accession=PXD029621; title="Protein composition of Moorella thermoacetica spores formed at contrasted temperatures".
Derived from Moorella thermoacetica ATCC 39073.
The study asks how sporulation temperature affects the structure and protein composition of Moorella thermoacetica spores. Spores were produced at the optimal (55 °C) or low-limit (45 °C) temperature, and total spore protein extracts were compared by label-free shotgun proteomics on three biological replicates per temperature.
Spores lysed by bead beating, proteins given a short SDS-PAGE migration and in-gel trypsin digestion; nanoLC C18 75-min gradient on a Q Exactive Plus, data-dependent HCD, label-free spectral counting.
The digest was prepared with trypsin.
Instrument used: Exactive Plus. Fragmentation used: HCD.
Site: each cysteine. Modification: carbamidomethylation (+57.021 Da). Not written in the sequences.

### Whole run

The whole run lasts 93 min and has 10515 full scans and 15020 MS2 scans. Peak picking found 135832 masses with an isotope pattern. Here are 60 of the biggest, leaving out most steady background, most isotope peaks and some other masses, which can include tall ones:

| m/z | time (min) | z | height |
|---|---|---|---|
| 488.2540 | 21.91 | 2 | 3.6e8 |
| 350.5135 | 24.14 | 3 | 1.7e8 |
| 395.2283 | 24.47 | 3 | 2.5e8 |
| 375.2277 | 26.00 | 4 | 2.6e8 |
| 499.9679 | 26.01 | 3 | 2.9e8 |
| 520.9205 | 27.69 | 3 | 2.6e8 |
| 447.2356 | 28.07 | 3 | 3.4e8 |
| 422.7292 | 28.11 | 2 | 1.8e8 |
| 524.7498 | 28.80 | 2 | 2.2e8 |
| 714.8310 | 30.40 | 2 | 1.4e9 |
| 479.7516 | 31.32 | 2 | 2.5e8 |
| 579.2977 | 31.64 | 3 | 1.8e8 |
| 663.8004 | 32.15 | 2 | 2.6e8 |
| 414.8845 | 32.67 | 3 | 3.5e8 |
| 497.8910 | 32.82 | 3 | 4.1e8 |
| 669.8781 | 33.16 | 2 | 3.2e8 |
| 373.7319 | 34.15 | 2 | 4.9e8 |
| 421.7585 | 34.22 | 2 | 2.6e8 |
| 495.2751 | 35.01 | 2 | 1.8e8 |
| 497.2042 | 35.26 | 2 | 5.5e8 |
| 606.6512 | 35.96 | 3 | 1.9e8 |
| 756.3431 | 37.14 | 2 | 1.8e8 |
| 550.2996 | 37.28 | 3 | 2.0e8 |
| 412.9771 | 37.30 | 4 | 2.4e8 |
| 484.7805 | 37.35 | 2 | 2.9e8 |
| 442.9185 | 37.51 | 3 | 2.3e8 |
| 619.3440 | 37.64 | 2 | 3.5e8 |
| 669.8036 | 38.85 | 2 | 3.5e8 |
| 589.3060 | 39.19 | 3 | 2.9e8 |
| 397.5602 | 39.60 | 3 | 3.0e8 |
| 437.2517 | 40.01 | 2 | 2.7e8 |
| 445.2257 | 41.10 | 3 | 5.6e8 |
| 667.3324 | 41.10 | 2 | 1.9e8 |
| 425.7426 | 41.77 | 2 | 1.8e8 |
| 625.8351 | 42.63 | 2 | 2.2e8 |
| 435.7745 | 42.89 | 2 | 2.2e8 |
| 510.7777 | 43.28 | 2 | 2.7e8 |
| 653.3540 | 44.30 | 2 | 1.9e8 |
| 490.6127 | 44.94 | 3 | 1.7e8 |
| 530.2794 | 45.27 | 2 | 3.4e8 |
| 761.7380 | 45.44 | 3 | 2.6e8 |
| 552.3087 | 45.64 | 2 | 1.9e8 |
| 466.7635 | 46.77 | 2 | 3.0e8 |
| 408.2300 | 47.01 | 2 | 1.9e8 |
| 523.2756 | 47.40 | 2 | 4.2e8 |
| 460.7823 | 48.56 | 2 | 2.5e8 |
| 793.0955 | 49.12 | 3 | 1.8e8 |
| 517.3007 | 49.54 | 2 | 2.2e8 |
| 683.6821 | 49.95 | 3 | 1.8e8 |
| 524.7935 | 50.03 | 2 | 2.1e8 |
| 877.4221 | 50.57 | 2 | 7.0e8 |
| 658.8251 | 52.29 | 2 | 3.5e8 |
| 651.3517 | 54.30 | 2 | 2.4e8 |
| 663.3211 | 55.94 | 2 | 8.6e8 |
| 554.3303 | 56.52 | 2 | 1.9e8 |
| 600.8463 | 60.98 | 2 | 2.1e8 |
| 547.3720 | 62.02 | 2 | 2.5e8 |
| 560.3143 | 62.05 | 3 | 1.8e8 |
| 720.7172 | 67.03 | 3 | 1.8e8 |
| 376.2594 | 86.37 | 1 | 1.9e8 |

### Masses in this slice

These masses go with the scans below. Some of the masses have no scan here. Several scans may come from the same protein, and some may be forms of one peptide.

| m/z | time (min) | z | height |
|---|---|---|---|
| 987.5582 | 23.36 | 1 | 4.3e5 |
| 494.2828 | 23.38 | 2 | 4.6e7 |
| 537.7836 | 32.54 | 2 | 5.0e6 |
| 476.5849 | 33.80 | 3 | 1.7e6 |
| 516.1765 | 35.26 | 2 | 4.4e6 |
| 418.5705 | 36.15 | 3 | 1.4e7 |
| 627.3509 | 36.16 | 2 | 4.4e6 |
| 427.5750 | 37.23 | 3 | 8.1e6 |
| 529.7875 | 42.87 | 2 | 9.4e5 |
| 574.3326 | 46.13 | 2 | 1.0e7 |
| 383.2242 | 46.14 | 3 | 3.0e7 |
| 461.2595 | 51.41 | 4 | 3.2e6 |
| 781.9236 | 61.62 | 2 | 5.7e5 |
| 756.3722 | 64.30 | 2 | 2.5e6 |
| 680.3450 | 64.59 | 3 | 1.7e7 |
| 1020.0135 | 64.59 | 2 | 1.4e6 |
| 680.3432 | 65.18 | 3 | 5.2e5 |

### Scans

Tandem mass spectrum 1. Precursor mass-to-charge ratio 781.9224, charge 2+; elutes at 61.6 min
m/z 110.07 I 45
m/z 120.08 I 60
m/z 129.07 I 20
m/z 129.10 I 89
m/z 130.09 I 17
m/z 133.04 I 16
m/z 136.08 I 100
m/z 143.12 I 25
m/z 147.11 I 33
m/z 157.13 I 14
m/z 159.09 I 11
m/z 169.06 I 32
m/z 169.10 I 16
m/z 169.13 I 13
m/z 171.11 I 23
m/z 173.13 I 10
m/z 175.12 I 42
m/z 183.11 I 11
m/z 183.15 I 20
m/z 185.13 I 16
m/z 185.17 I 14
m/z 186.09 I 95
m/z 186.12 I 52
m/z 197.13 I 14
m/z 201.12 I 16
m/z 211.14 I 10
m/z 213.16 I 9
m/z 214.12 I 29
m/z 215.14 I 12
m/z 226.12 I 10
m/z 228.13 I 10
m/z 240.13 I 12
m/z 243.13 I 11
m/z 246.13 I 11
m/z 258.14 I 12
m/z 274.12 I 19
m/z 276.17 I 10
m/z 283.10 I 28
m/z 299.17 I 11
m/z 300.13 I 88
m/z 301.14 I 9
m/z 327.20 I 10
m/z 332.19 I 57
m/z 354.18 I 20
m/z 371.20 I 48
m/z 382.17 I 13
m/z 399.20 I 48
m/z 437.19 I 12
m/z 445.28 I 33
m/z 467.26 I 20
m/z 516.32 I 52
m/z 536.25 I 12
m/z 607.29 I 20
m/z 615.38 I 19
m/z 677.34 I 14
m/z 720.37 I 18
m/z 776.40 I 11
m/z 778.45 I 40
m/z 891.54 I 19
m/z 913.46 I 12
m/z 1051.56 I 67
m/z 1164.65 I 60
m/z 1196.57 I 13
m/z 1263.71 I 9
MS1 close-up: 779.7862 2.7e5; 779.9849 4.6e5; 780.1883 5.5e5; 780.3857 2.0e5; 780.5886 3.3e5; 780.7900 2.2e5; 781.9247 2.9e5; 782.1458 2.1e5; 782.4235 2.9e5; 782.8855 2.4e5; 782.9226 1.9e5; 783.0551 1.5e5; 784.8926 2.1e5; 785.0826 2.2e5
Matched peaks: 147.11 [y1 +K], 332.19 [y3 +GQ], 445.28 [y4 +I], 516.32 [y5 +A], 615.38 [y6 +V], 778.45 [y7 +Y], 891.54 [y8 +I], 1051.56 [y9 +C], 1164.65 [y10 +I], 1263.71 [y11 +V], 186.09 [b2 +GQ], 300.13 [b3 +N], 399.20 [b4 +V], 129.10 [y1-H2O], 130.09 [y1-NH3], 258.14 [y2-NH3], 169.06 [b2-NH3], 283.10 [b3-NH3], 382.17 [b4-NH3], 371.20 [a4], 143.12 [internal-VA-CO], 157.13 [internal-AI-CO], 171.11 [internal-VA], 185.13 [internal-AI], 185.17 [internal-VI-CO], 186.12 [internal-NV-CO], 213.16 [internal-VI], 214.12 [internal-NV], 246.13 [internal-IC-CO], 274.12 [internal-IC], 299.17 [internal-IGQ], 327.20 [internal-NVI], 437.19 [internal-CIY], 536.25 [internal-CIYV], 133.04 [immonium C(cam)], 136.08 [immonium Y]
Best match: GQNVICIYVAIGQK
Certainty: almost certain

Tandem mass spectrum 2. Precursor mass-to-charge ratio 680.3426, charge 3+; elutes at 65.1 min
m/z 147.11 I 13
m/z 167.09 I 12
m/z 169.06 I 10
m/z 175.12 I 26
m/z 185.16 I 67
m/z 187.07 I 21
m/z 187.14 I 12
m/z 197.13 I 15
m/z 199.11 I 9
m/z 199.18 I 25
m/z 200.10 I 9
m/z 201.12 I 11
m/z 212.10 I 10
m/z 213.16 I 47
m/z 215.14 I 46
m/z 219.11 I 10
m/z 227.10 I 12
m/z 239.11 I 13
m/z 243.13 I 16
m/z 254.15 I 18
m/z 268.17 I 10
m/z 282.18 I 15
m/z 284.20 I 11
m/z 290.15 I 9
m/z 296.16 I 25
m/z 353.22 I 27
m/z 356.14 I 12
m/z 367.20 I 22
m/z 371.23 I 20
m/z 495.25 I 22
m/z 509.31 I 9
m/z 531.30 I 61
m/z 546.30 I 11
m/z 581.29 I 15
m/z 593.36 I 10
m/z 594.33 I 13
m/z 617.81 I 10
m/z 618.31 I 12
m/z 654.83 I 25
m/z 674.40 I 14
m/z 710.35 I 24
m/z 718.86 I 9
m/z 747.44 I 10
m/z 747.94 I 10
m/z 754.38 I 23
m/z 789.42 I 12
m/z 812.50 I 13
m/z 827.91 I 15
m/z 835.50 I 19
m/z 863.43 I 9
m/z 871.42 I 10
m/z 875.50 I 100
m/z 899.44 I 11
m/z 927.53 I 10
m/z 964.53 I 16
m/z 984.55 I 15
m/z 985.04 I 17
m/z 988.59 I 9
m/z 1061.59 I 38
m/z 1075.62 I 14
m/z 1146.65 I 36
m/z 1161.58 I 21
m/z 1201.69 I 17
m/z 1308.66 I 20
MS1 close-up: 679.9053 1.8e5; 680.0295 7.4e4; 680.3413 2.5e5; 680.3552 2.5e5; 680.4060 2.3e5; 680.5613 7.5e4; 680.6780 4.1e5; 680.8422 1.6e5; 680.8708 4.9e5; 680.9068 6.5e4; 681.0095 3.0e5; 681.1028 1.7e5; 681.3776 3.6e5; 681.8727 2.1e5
Matched peaks: 175.12 [y1 +R], 546.30 [y5], 674.40 [y6 +K], 789.42 [y7 +D], 1161.58 [y11], 581.29 [y11^2+], 1308.66 [y12 +F], 654.83 [y12^2+], 718.86 [y13^2+ +Q], 754.38 [y14^2+ +A], 827.91 [y15^2+ +F], 863.43 [y16^2+ +A], 243.13 [b2 +EL], 710.35 [y13-NH3^2+], 296.16 [b3-H2O], 367.20 [b4-H2O], 215.14 [a2], 290.15 [internal-AAF]
Best match: ELAAFAQFGSDLDKATQAR
Certainty: almost certain
Another precursor seems to contribute: EGLPEEIIYAVK (2+), giving 147.11 [y1], 187.07 [b2], 593.36 [y5], 835.50 [y7], 964.53 [y8], 1061.59 [y9]

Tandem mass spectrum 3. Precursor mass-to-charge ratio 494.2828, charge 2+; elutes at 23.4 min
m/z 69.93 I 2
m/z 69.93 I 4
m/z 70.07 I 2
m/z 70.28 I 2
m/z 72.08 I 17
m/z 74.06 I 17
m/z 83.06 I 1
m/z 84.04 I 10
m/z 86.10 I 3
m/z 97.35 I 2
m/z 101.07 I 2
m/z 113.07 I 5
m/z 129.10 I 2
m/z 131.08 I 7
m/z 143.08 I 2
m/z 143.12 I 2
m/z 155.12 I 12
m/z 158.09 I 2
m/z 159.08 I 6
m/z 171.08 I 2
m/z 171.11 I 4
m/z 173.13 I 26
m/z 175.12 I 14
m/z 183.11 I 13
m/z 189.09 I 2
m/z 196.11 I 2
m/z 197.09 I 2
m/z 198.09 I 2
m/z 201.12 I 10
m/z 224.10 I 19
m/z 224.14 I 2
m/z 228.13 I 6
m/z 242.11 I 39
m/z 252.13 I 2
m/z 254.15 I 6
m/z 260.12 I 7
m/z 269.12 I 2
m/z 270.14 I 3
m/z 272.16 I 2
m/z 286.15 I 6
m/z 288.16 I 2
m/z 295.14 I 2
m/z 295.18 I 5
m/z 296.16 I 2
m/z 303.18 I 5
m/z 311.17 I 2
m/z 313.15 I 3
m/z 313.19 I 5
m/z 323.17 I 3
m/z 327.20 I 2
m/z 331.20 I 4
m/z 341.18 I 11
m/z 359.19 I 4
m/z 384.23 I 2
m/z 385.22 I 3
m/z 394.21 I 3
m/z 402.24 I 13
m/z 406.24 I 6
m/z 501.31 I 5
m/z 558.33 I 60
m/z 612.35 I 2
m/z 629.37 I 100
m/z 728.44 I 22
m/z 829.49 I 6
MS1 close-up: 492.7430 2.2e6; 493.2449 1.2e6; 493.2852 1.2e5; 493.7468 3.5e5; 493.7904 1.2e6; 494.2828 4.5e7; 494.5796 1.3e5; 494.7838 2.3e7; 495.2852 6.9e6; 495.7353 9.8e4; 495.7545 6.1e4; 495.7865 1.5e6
Matched peaks: 175.12 [y1 +R], 303.18 [y2 +Q], 402.24 [y3 +V], 501.31 [y4 +V], 558.33 [y5 +G], 629.37 [y6 +A], 728.44 [y7 +V], 829.49 [y8 +T], 159.08 [b2 +AS], 260.12 [b3 +T], 359.19 [b4 +V], 158.09 [y1-NH3], 286.15 [y2-NH3], 385.22 [y3-NH3], 612.35 [y6-NH3], 406.24 [y8-H2O^2+], 242.11 [b3-H2O], 341.18 [b4-H2O], 131.08 [a2], 331.20 [a4], 143.12 [internal-VA-CO], 171.08 [internal-ST-H2O], 171.11 [internal-VA], 173.13 [internal-TV-CO], 183.11 [internal-TV-H2O], 189.09 [internal-ST], 201.12 [internal-TV], 228.13 [internal-VQ], 254.15 [internal-TVA-H2O], 270.14 [internal-STV-H2O], 272.16 [internal-TVA], 288.16 [internal-STV], 327.20 [internal-VVQ], 384.23 [internal-GVVQ], 72.08 [immonium V], 74.06 [immonium T], 84.04 [immonium Q-NH3], 101.07 [immonium Q]
Best match: ASTVAGVVQR
Certainty: almost certain

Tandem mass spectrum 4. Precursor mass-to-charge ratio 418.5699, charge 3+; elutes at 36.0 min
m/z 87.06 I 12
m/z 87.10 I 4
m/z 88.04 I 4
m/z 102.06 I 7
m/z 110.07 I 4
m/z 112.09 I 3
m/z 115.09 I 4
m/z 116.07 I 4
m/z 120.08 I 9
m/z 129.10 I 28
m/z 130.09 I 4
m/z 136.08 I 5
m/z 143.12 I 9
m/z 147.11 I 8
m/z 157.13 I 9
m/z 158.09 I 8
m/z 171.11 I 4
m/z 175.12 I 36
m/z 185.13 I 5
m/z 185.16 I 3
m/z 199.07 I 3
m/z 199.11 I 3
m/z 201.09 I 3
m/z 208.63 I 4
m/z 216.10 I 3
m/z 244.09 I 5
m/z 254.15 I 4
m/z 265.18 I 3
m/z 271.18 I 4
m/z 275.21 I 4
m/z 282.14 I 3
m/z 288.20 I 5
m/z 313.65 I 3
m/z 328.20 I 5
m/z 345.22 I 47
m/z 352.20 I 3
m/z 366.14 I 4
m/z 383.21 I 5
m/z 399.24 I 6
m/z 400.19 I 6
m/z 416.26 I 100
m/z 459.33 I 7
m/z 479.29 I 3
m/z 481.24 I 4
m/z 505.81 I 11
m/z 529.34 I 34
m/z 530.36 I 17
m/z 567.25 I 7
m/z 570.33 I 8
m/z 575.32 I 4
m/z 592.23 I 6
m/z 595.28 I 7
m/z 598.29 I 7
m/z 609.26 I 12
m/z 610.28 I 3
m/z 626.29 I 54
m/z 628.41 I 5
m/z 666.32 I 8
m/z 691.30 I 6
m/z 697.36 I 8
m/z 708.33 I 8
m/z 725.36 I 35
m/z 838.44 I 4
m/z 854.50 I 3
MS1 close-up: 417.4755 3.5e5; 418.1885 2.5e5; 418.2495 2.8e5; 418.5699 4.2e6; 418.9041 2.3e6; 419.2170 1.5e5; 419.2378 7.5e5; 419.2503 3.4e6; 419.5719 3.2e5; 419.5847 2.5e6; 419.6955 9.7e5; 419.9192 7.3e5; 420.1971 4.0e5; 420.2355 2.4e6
Matched peaks: 175.12 [y1 +R], 288.20 [y2 +I], 345.22 [y3 +G], 416.26 [y4 +A], 208.63 [y4^2+], 529.34 [y5 +L], 265.18 [y5^2+], 628.41 [y6 +V], 854.50 [y8 +PE], 505.81 [y9^2+ +R], 570.33 [y10^2+ +E], 244.09 [b2 +NE], 400.19 [b3 +R], 626.29 [b5 +PE], 313.65 [b5^2+], 725.36 [b6 +V], 838.44 [b7 +L], 158.09 [y1-NH3], 271.18 [y2-NH3], 328.20 [y3-NH3], 399.24 [y4-NH3], 609.26 [b5-NH3], 708.33 [b6-NH3], 87.06 [a1], 216.10 [a2], 598.29 [a5], 697.36 [a6], 143.12 [internal-GI-CO], 157.13 [internal-LA-CO], 171.11 [internal-GI], 185.13 [internal-LA], 102.06 [immonium E], 112.09 [immonium R-NH3]
Best match: NERPEVLAGIR
Certainty: almost certain

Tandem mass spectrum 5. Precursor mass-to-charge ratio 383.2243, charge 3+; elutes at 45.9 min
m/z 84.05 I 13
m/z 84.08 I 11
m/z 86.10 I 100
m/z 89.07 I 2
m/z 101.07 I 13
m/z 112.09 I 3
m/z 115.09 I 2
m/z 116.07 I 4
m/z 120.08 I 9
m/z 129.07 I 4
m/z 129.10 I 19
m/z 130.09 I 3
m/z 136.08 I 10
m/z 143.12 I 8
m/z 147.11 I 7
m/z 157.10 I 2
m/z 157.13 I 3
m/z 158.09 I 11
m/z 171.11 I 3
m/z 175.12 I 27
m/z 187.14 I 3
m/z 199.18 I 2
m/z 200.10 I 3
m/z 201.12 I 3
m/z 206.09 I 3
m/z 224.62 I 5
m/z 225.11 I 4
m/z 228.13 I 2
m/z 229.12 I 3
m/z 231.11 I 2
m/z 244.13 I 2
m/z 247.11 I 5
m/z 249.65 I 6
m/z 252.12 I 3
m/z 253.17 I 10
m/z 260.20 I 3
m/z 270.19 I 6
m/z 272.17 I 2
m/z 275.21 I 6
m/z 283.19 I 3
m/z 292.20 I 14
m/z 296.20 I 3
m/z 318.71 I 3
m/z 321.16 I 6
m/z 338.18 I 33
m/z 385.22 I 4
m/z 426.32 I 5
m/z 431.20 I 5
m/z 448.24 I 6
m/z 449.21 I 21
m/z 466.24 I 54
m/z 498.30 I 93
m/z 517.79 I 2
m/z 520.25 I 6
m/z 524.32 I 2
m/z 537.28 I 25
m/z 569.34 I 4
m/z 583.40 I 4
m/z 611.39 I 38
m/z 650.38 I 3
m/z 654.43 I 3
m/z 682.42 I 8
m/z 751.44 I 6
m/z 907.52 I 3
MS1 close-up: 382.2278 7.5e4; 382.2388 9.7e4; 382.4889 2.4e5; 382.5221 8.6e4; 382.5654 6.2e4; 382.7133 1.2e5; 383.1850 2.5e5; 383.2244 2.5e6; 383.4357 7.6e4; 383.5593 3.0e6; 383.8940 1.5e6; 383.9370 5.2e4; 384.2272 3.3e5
Matched peaks: 175.12 [y1 +R], 338.18 [y2 +Y], 466.24 [y3 +Q], 537.28 [y4 +A], 517.79 [y8^2+], 270.19 [b2 +LR], 498.30 [b4 +LD], 249.65 [b4^2+], 611.39 [b5 +L], 682.42 [b6 +A], 158.09 [y1-NH3], 321.16 [y2-NH3], 449.21 [y3-NH3], 225.11 [y3-NH3^2+], 520.25 [y4-NH3], 253.17 [b2-NH3], 583.40 [a5], 654.43 [a6], 200.10 [internal-AQ], 201.12 [internal-LD-CO], 229.12 [internal-LD], 385.22 [internal-RLD], 84.05 [immonium Q-NH3], 86.10 [immonium L/I], 101.07 [immonium Q], 112.09 [immonium R-NH3], 136.08 [immonium Y]
Best match: LRLDLAQYR
Certainty: almost certain

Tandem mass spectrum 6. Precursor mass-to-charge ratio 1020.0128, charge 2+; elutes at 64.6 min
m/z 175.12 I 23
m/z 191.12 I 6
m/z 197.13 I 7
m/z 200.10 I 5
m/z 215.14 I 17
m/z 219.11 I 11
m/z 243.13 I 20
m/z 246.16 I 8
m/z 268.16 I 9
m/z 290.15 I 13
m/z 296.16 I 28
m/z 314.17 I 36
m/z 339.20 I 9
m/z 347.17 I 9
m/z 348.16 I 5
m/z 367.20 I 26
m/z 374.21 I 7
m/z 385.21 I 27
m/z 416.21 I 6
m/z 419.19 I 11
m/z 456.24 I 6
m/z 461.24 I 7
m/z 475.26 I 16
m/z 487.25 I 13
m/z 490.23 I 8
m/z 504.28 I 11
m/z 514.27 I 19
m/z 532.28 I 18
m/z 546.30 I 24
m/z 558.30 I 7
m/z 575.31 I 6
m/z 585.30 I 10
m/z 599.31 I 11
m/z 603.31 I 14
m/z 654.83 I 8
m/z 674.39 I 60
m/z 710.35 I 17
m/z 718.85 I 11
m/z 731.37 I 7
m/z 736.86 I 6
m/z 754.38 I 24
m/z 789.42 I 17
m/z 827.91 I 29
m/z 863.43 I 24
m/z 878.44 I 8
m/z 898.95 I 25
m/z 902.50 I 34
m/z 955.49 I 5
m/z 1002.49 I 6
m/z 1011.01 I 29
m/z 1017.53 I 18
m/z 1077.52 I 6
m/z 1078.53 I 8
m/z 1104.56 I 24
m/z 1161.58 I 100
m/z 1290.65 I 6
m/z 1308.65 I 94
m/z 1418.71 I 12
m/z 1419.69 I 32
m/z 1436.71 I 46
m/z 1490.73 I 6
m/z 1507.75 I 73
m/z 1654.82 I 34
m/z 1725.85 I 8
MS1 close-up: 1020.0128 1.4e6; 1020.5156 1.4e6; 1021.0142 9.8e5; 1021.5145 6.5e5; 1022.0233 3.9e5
The same neutral mass as scan 2, in a different charge state. The peaks in common include that scan's y7, y11, y12, y12^2+, y13^2+, y14^2+, y15^2+ and y16^2+.
Matched peaks: 175.12 [y1 +R], 246.16 [y2 +A], 374.21 [y3 +Q], 475.26 [y4 +T], 546.30 [y5 +A], 674.39 [y6 +K], 789.42 [y7 +D], 902.50 [y8 +L], 1017.53 [y9 +D], 1104.56 [y10 +S], 1161.58 [y11 +G], 1308.65 [y12 +F], 654.83 [y12^2+], 1436.71 [y13 +Q], 718.85 [y13^2+], 1507.75 [y14 +A], 754.38 [y14^2+], 1654.82 [y15 +F], 827.91 [y15^2+], 1725.85 [y16 +A], 863.43 [y16^2+], 898.95 [y17^2+ +A], 955.49 [y18^2+ +L], 243.13 [b2 +EL], 314.17 [b3 +A], 385.21 [b4 +A], 532.28 [b5 +F], 603.31 [b6 +A], 731.37 [b7 +Q], 878.44 [b8 +F], 1290.65 [y12-H2O], 1418.71 [y13-H2O], 1419.69 [y13-NH3], 710.35 [y13-NH3^2+], 1490.73 [y14-NH3], 296.16 [b3-H2O], 367.20 [b4-H2O], 514.27 [b5-H2O], 585.30 [b6-H2O], 215.14 [a2], 504.28 [a5], 575.31 [a6], 1011.01 [prec-H2O^2+], 191.12 [internal-AF-CO], 200.10 [internal-AQ], 219.11 [internal-AF], 290.15 [internal-AAF], 347.17 [internal-FAQ], 416.21 [internal-DKAT]
Best match: ELAAFAQFGSDLDKATQAR
Certainty: almost certain

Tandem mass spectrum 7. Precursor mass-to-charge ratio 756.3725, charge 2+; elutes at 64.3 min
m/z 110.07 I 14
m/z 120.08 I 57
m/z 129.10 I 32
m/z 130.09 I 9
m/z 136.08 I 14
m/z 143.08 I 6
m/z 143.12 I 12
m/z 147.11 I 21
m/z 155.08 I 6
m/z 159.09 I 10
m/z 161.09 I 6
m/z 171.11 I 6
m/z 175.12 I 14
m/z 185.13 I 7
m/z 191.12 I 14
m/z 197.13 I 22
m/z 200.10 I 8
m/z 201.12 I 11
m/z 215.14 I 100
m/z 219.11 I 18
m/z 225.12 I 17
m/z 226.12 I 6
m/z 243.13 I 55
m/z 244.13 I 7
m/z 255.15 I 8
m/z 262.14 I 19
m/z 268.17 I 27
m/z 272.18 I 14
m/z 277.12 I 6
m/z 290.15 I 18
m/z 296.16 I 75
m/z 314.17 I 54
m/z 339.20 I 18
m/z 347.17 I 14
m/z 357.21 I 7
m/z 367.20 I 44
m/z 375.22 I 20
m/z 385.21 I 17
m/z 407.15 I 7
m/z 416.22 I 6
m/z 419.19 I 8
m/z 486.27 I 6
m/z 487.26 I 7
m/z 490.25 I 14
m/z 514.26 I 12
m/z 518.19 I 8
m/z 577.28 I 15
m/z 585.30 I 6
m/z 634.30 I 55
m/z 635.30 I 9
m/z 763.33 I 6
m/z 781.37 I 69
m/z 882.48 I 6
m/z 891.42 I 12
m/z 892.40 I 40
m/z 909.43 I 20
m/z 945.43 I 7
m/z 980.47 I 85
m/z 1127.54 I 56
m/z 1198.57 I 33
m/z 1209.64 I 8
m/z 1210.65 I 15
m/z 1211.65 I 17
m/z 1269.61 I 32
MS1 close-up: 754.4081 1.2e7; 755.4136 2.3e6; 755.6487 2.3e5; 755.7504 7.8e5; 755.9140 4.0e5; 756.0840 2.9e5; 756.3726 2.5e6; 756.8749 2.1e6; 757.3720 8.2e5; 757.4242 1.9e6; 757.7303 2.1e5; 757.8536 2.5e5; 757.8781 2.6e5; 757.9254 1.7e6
Compared with scan 2, the neutral mass is about 527.28 Da lighter. Shared peaks include that scan's b2. Moved by the same mass: scan 2's y11 to 634.30 (y6 here), y12 to 781.37 (y7 here).
Matched peaks: 147.11 [y1 +K], 262.14 [y2 +D], 375.22 [y3 +L], 490.25 [y4 +D], 577.28 [y5 +S], 634.30 [y6 +G], 781.37 [y7 +F], 909.43 [y8 +Q], 980.47 [y9 +A], 1127.54 [y10 +F], 1198.57 [y11 +A], 1269.61 [y12 +A], 243.13 [b2 +EL], 314.17 [b3 +A], 385.21 [b4 +A], 129.10 [y1-H2O], 130.09 [y1-NH3], 244.13 [y2-H2O], 357.21 [y3-H2O], 891.42 [y8-H2O], 892.40 [y8-NH3], 225.12 [b2-H2O], 296.16 [b3-H2O], 367.20 [b4-H2O], 514.26 [b5-H2O], 585.30 [b6-H2O], 215.14 [a2], 143.08 [internal-AA], 185.13 [internal-LA], 191.12 [internal-AF-CO], 200.10 [internal-AQ], 219.11 [internal-AF], 290.15 [internal-AAF], 347.17 [internal-FAQ], 407.15 [internal-FGSD], 120.08 [immonium F]
Best match: ELAAFAQFGSDLDK
Certainty: almost certain

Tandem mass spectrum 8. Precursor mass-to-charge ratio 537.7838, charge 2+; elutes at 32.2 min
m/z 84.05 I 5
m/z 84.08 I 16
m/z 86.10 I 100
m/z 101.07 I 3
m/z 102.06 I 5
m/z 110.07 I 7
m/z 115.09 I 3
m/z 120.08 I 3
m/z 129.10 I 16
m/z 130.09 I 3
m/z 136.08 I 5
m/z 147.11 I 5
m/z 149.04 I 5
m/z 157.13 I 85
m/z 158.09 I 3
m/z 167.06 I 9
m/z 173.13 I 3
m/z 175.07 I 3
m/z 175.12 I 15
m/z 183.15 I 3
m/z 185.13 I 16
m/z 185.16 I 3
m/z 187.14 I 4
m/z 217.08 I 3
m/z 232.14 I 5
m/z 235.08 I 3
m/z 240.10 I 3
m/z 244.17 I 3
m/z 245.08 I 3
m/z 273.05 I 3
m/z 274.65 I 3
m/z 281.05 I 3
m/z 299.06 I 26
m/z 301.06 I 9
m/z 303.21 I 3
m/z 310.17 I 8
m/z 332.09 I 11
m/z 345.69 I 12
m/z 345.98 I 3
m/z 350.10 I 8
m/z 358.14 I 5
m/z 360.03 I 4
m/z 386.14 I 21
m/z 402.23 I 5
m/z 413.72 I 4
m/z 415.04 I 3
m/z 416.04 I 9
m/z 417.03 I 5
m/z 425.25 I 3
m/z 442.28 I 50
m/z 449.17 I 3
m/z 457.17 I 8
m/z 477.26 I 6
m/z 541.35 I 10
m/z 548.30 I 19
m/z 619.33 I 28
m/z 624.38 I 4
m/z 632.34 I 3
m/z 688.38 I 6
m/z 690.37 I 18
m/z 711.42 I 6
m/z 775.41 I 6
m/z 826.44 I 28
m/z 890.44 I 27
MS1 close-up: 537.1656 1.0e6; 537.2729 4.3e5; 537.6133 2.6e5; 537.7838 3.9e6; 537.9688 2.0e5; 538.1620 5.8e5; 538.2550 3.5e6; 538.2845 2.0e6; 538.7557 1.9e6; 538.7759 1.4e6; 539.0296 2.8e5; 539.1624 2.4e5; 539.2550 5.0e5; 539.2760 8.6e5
Matched peaks: 175.12 [y1 +R], 232.14 [y2 +G], 442.28 [y4 +PI], 541.35 [y5 +V], 688.38 [y6 +M[Oxidation]], 775.41 [y7 +S], 890.44 [y8 +D], 185.13 [b2 +AI], 158.09 [y1-NH3], 425.25 [y4-NH3], 624.38 [y6-CH4SO], 711.42 [y7-CH4SO], 826.44 [y8-CH4SO], 157.13 [a2], 235.08 [internal-SM[Oxidation]], 332.09 [internal-DSM[Oxidation]-H2O], 350.10 [internal-DSM[Oxidation]], 449.17 [internal-DSM[Oxidation]V], 86.10 [immonium L/I]
Best match: AIDSM[Oxidation]VPIGR
Certainty: almost certain

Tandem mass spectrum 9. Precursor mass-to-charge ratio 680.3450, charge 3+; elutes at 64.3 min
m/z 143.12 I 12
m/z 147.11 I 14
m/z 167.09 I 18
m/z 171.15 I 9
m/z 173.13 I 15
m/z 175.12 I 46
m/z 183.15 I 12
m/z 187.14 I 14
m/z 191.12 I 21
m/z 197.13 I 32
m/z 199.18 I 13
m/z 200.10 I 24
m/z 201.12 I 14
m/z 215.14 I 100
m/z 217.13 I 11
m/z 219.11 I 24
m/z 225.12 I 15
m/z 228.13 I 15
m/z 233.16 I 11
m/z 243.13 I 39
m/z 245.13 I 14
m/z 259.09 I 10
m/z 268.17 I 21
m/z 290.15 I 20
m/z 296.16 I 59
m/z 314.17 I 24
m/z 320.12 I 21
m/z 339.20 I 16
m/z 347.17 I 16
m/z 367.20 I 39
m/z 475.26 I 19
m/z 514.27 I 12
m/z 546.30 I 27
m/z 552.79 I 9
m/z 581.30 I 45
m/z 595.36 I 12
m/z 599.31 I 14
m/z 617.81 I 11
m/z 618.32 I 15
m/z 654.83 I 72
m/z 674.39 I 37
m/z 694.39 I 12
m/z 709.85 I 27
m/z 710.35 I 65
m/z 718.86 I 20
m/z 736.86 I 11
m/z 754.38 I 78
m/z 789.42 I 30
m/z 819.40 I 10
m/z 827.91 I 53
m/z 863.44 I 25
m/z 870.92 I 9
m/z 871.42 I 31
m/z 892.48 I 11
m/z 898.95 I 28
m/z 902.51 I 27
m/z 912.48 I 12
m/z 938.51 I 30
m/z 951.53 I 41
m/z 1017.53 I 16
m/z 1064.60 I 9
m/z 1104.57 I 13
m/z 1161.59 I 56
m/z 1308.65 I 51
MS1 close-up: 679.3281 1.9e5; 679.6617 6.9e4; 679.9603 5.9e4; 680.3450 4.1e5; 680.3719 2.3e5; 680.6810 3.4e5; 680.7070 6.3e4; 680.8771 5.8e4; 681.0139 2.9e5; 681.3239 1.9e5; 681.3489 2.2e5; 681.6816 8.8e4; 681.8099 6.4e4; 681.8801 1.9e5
The same neutral mass as scan 6, in a different charge state and at about the same time. Shared peaks include scan 6's y11, y12, y12^2+, y13^2+, y14^2+, y15^2+, y16^2+ and y17^2+.
Matched peaks: 175.12 [y1 +R], 475.26 [y4 +TQA], 546.30 [y5 +A], 674.39 [y6 +K], 789.42 [y7 +D], 902.51 [y8 +L], 1017.53 [y9 +D], 1104.57 [y10 +S], 552.79 [y10^2+], 1161.59 [y11 +G], 581.30 [y11^2+], 1308.65 [y12 +F], 654.83 [y12^2+], 718.86 [y13^2+ +Q], 754.38 [y14^2+ +A], 827.91 [y15^2+ +F], 863.44 [y16^2+ +A], 898.95 [y17^2+ +A], 243.13 [b2 +EL], 314.17 [b3 +A], 709.85 [y13-H2O^2+], 710.35 [y13-NH3^2+], 819.40 [y15-NH3^2+], 225.12 [b2-H2O], 296.16 [b3-H2O], 367.20 [b4-H2O], 514.27 [b5-H2O], 215.14 [a2], 191.12 [internal-AF-CO], 200.10 [internal-AQ], 219.11 [internal-AF], 290.15 [internal-AAF], 347.17 [internal-FAQ]
Best match: ELAAFAQFGSDLDKATQAR
Certainty: almost certain

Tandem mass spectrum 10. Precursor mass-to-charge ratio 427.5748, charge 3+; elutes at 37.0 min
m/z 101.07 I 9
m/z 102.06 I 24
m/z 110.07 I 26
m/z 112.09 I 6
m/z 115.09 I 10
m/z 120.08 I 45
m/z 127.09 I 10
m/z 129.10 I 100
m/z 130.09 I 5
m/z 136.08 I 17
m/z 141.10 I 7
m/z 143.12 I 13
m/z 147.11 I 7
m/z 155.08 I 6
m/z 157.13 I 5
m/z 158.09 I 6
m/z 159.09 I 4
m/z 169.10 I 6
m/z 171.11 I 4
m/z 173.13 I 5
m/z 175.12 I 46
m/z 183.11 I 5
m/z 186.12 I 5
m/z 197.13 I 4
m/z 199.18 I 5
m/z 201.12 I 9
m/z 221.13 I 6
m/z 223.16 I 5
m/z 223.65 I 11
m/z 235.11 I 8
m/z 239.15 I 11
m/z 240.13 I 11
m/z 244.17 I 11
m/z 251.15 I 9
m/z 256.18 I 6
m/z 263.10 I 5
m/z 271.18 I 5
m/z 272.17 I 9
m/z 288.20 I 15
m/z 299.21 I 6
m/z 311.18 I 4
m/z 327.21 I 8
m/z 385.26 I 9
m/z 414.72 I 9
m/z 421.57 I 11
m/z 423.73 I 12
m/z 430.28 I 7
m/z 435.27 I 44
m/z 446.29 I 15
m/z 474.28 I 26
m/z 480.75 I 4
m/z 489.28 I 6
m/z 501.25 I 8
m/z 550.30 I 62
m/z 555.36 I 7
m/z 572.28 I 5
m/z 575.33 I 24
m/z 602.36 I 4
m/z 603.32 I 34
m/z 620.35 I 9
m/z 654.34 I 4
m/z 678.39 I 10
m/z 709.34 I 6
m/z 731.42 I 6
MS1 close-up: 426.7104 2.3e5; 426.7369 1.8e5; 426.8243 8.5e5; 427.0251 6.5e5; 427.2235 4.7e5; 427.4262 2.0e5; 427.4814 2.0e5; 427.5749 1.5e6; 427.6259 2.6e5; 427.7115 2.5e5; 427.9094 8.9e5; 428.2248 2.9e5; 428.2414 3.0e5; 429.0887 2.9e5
Matched peaks: 175.12 [y1 +R], 288.20 [y2 +L], 435.27 [y3 +F], 550.30 [y4 +D], 678.39 [y5 +K], 256.18 [b2 +VR], 327.21 [b3 +A], 474.28 [b4 +F], 603.32 [b5 +E], 731.42 [b6 +K], 423.73 [b7^2+ +D], 158.09 [y1-NH3], 271.18 [y2-NH3], 239.15 [b2-NH3], 120.08 [b2-NH3^2+], 414.72 [b7-H2O^2+], 446.29 [a4], 575.33 [a5], 421.57 [prec-H2O^3+], 235.11 [internal-DF-CO], 263.10 [internal-DF], 102.06 [immonium E], 112.09 [immonium R-NH3]
Best match: VRAFEKDFLR
Certainty: almost certain

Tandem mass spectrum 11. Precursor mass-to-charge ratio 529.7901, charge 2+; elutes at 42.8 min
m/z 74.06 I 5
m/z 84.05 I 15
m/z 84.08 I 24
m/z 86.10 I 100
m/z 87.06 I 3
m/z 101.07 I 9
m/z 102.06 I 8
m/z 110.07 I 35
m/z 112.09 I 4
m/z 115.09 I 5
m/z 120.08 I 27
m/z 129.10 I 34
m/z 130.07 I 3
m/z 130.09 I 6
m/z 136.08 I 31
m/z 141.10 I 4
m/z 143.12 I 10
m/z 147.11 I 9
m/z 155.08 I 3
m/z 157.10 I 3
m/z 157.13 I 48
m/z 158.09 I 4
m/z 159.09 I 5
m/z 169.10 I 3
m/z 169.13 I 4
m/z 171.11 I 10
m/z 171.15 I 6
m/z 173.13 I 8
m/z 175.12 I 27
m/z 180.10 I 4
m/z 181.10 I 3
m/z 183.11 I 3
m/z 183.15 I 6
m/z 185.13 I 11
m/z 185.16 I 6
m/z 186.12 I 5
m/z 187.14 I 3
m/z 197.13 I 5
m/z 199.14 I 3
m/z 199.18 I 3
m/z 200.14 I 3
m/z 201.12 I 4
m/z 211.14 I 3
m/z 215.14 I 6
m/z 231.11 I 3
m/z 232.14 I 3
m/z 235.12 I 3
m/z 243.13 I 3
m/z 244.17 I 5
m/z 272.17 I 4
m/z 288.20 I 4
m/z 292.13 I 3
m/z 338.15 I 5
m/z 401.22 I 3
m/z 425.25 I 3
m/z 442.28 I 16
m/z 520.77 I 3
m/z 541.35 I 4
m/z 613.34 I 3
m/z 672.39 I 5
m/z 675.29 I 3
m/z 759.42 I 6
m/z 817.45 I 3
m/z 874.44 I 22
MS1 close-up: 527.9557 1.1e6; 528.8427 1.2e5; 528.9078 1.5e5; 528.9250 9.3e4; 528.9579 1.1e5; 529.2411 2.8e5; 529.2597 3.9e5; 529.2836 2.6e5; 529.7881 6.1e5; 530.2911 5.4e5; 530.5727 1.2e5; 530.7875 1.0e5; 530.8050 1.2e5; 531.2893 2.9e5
Relative to scan 8, the neutral mass is about 15.99 Da lighter. Recurring here: that scan's b2, y1, y2, y4 and y5. Shifted by that mass: scan 8's y6 to 672.39, y7 to 759.42, y8 to 874.44.
Matched peaks: 175.12 [y1 +R], 232.14 [y2 +G], 442.28 [y4 +PI], 541.35 [y5 +V], 672.39 [y6 +M], 759.42 [y7 +S], 874.44 [y8 +D], 185.13 [b2 +AI], 158.09 [y1-NH3], 425.25 [y4-NH3], 157.13 [a2], 86.10 [immonium L/I], 112.09 [immonium R-NH3]
Best match: AIDSMVPIGR
Certainty: highly likely

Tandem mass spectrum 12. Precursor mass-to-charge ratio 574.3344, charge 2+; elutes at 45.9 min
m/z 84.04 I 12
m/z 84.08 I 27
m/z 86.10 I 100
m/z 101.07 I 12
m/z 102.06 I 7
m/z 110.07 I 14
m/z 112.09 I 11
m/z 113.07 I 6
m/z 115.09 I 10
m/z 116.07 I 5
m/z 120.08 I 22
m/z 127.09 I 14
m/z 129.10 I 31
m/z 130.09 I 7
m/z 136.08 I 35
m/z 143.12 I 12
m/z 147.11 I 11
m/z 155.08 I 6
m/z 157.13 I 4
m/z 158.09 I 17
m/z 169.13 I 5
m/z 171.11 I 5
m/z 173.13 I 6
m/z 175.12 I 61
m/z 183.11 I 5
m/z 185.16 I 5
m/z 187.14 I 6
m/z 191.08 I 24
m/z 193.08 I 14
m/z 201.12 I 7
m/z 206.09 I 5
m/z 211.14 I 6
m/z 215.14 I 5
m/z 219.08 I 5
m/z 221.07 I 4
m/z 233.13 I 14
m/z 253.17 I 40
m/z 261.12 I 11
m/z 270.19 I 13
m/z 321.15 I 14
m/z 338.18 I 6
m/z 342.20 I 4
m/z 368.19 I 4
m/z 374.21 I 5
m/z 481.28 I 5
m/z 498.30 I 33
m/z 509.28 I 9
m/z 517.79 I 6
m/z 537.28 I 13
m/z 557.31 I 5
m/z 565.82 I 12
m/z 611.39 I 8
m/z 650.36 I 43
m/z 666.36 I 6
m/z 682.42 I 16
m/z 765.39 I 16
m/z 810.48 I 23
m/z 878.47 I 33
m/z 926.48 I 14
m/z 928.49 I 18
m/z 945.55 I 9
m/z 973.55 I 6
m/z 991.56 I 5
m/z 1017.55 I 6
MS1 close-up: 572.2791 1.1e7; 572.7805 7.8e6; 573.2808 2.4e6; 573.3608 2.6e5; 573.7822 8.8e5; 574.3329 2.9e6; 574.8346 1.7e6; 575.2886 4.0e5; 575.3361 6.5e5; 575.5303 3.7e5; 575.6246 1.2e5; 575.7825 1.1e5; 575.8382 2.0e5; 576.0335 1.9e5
Same neutral mass as scan 5, in a different charge state and at about the same time. Shared peaks include scan 5's b2, b4, b5, b6, y1, y2, y4 and y8^2+.
Matched peaks: 175.12 [y1 +R], 338.18 [y2 +Y], 537.28 [y4 +AQ], 650.36 [y5 +L], 765.39 [y6 +D], 878.47 [y7 +L], 517.79 [y8^2+ +R], 270.19 [b2 +LR], 498.30 [b4 +LD], 611.39 [b5 +L], 682.42 [b6 +A], 810.48 [b7 +Q], 973.55 [b8 +Y], 158.09 [y1-NH3], 321.15 [y2-NH3], 1017.55 [y8-NH3], 509.28 [y8-NH3^2+], 253.17 [b2-NH3], 945.55 [a8], 565.82 [prec-NH3^2+], 342.20 [internal-LDL], 84.04 [immonium Q-NH3], 86.10 [immonium L/I], 101.07 [immonium Q], 112.09 [immonium R-NH3], 136.08 [immonium Y]
Best match: LRLDLAQYR
Certainty: almost certain

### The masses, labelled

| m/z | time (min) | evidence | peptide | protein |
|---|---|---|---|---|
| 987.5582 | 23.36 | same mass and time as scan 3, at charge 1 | ASTVAGVVQR | atpA |
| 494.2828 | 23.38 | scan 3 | ASTVAGVVQR | atpA |
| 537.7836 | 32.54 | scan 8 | AIDSM[Oxidation]VPIGR | atpA |
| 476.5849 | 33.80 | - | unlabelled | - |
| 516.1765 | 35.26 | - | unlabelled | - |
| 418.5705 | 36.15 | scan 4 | NERPEVLAGIR | atpA |
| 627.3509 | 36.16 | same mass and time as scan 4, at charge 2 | NERPEVLAGIR | atpA |
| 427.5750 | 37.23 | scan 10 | VRAFEKDFLR | atpA |
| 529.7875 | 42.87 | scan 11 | AIDSMVPIGR | atpA |
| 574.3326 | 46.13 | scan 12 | LRLDLAQYR | atpA |
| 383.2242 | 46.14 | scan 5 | LRLDLAQYR | atpA |
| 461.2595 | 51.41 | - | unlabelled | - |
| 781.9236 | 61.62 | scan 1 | GQNVICIYVAIGQK | atpA |
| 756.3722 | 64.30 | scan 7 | ELAAFAQFGSDLDK | atpA |
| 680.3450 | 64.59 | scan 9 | ELAAFAQFGSDLDKATQAR | atpA |
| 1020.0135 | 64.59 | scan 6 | ELAAFAQFGSDLDKATQAR | atpA |
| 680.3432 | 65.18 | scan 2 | ELAAFAQFGSDLDKATQAR | atpA |

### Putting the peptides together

- Scans 1, 2, 3, 4, 5, 6, 7, 8, 9, 10, 11 and 12: 8 peptides of ATP synthase subunit alpha (atpA, Q2RFX7). These scans cover residues 152-161, 188-211, 383-410, 454-463 and 467-477 of its 507 residues.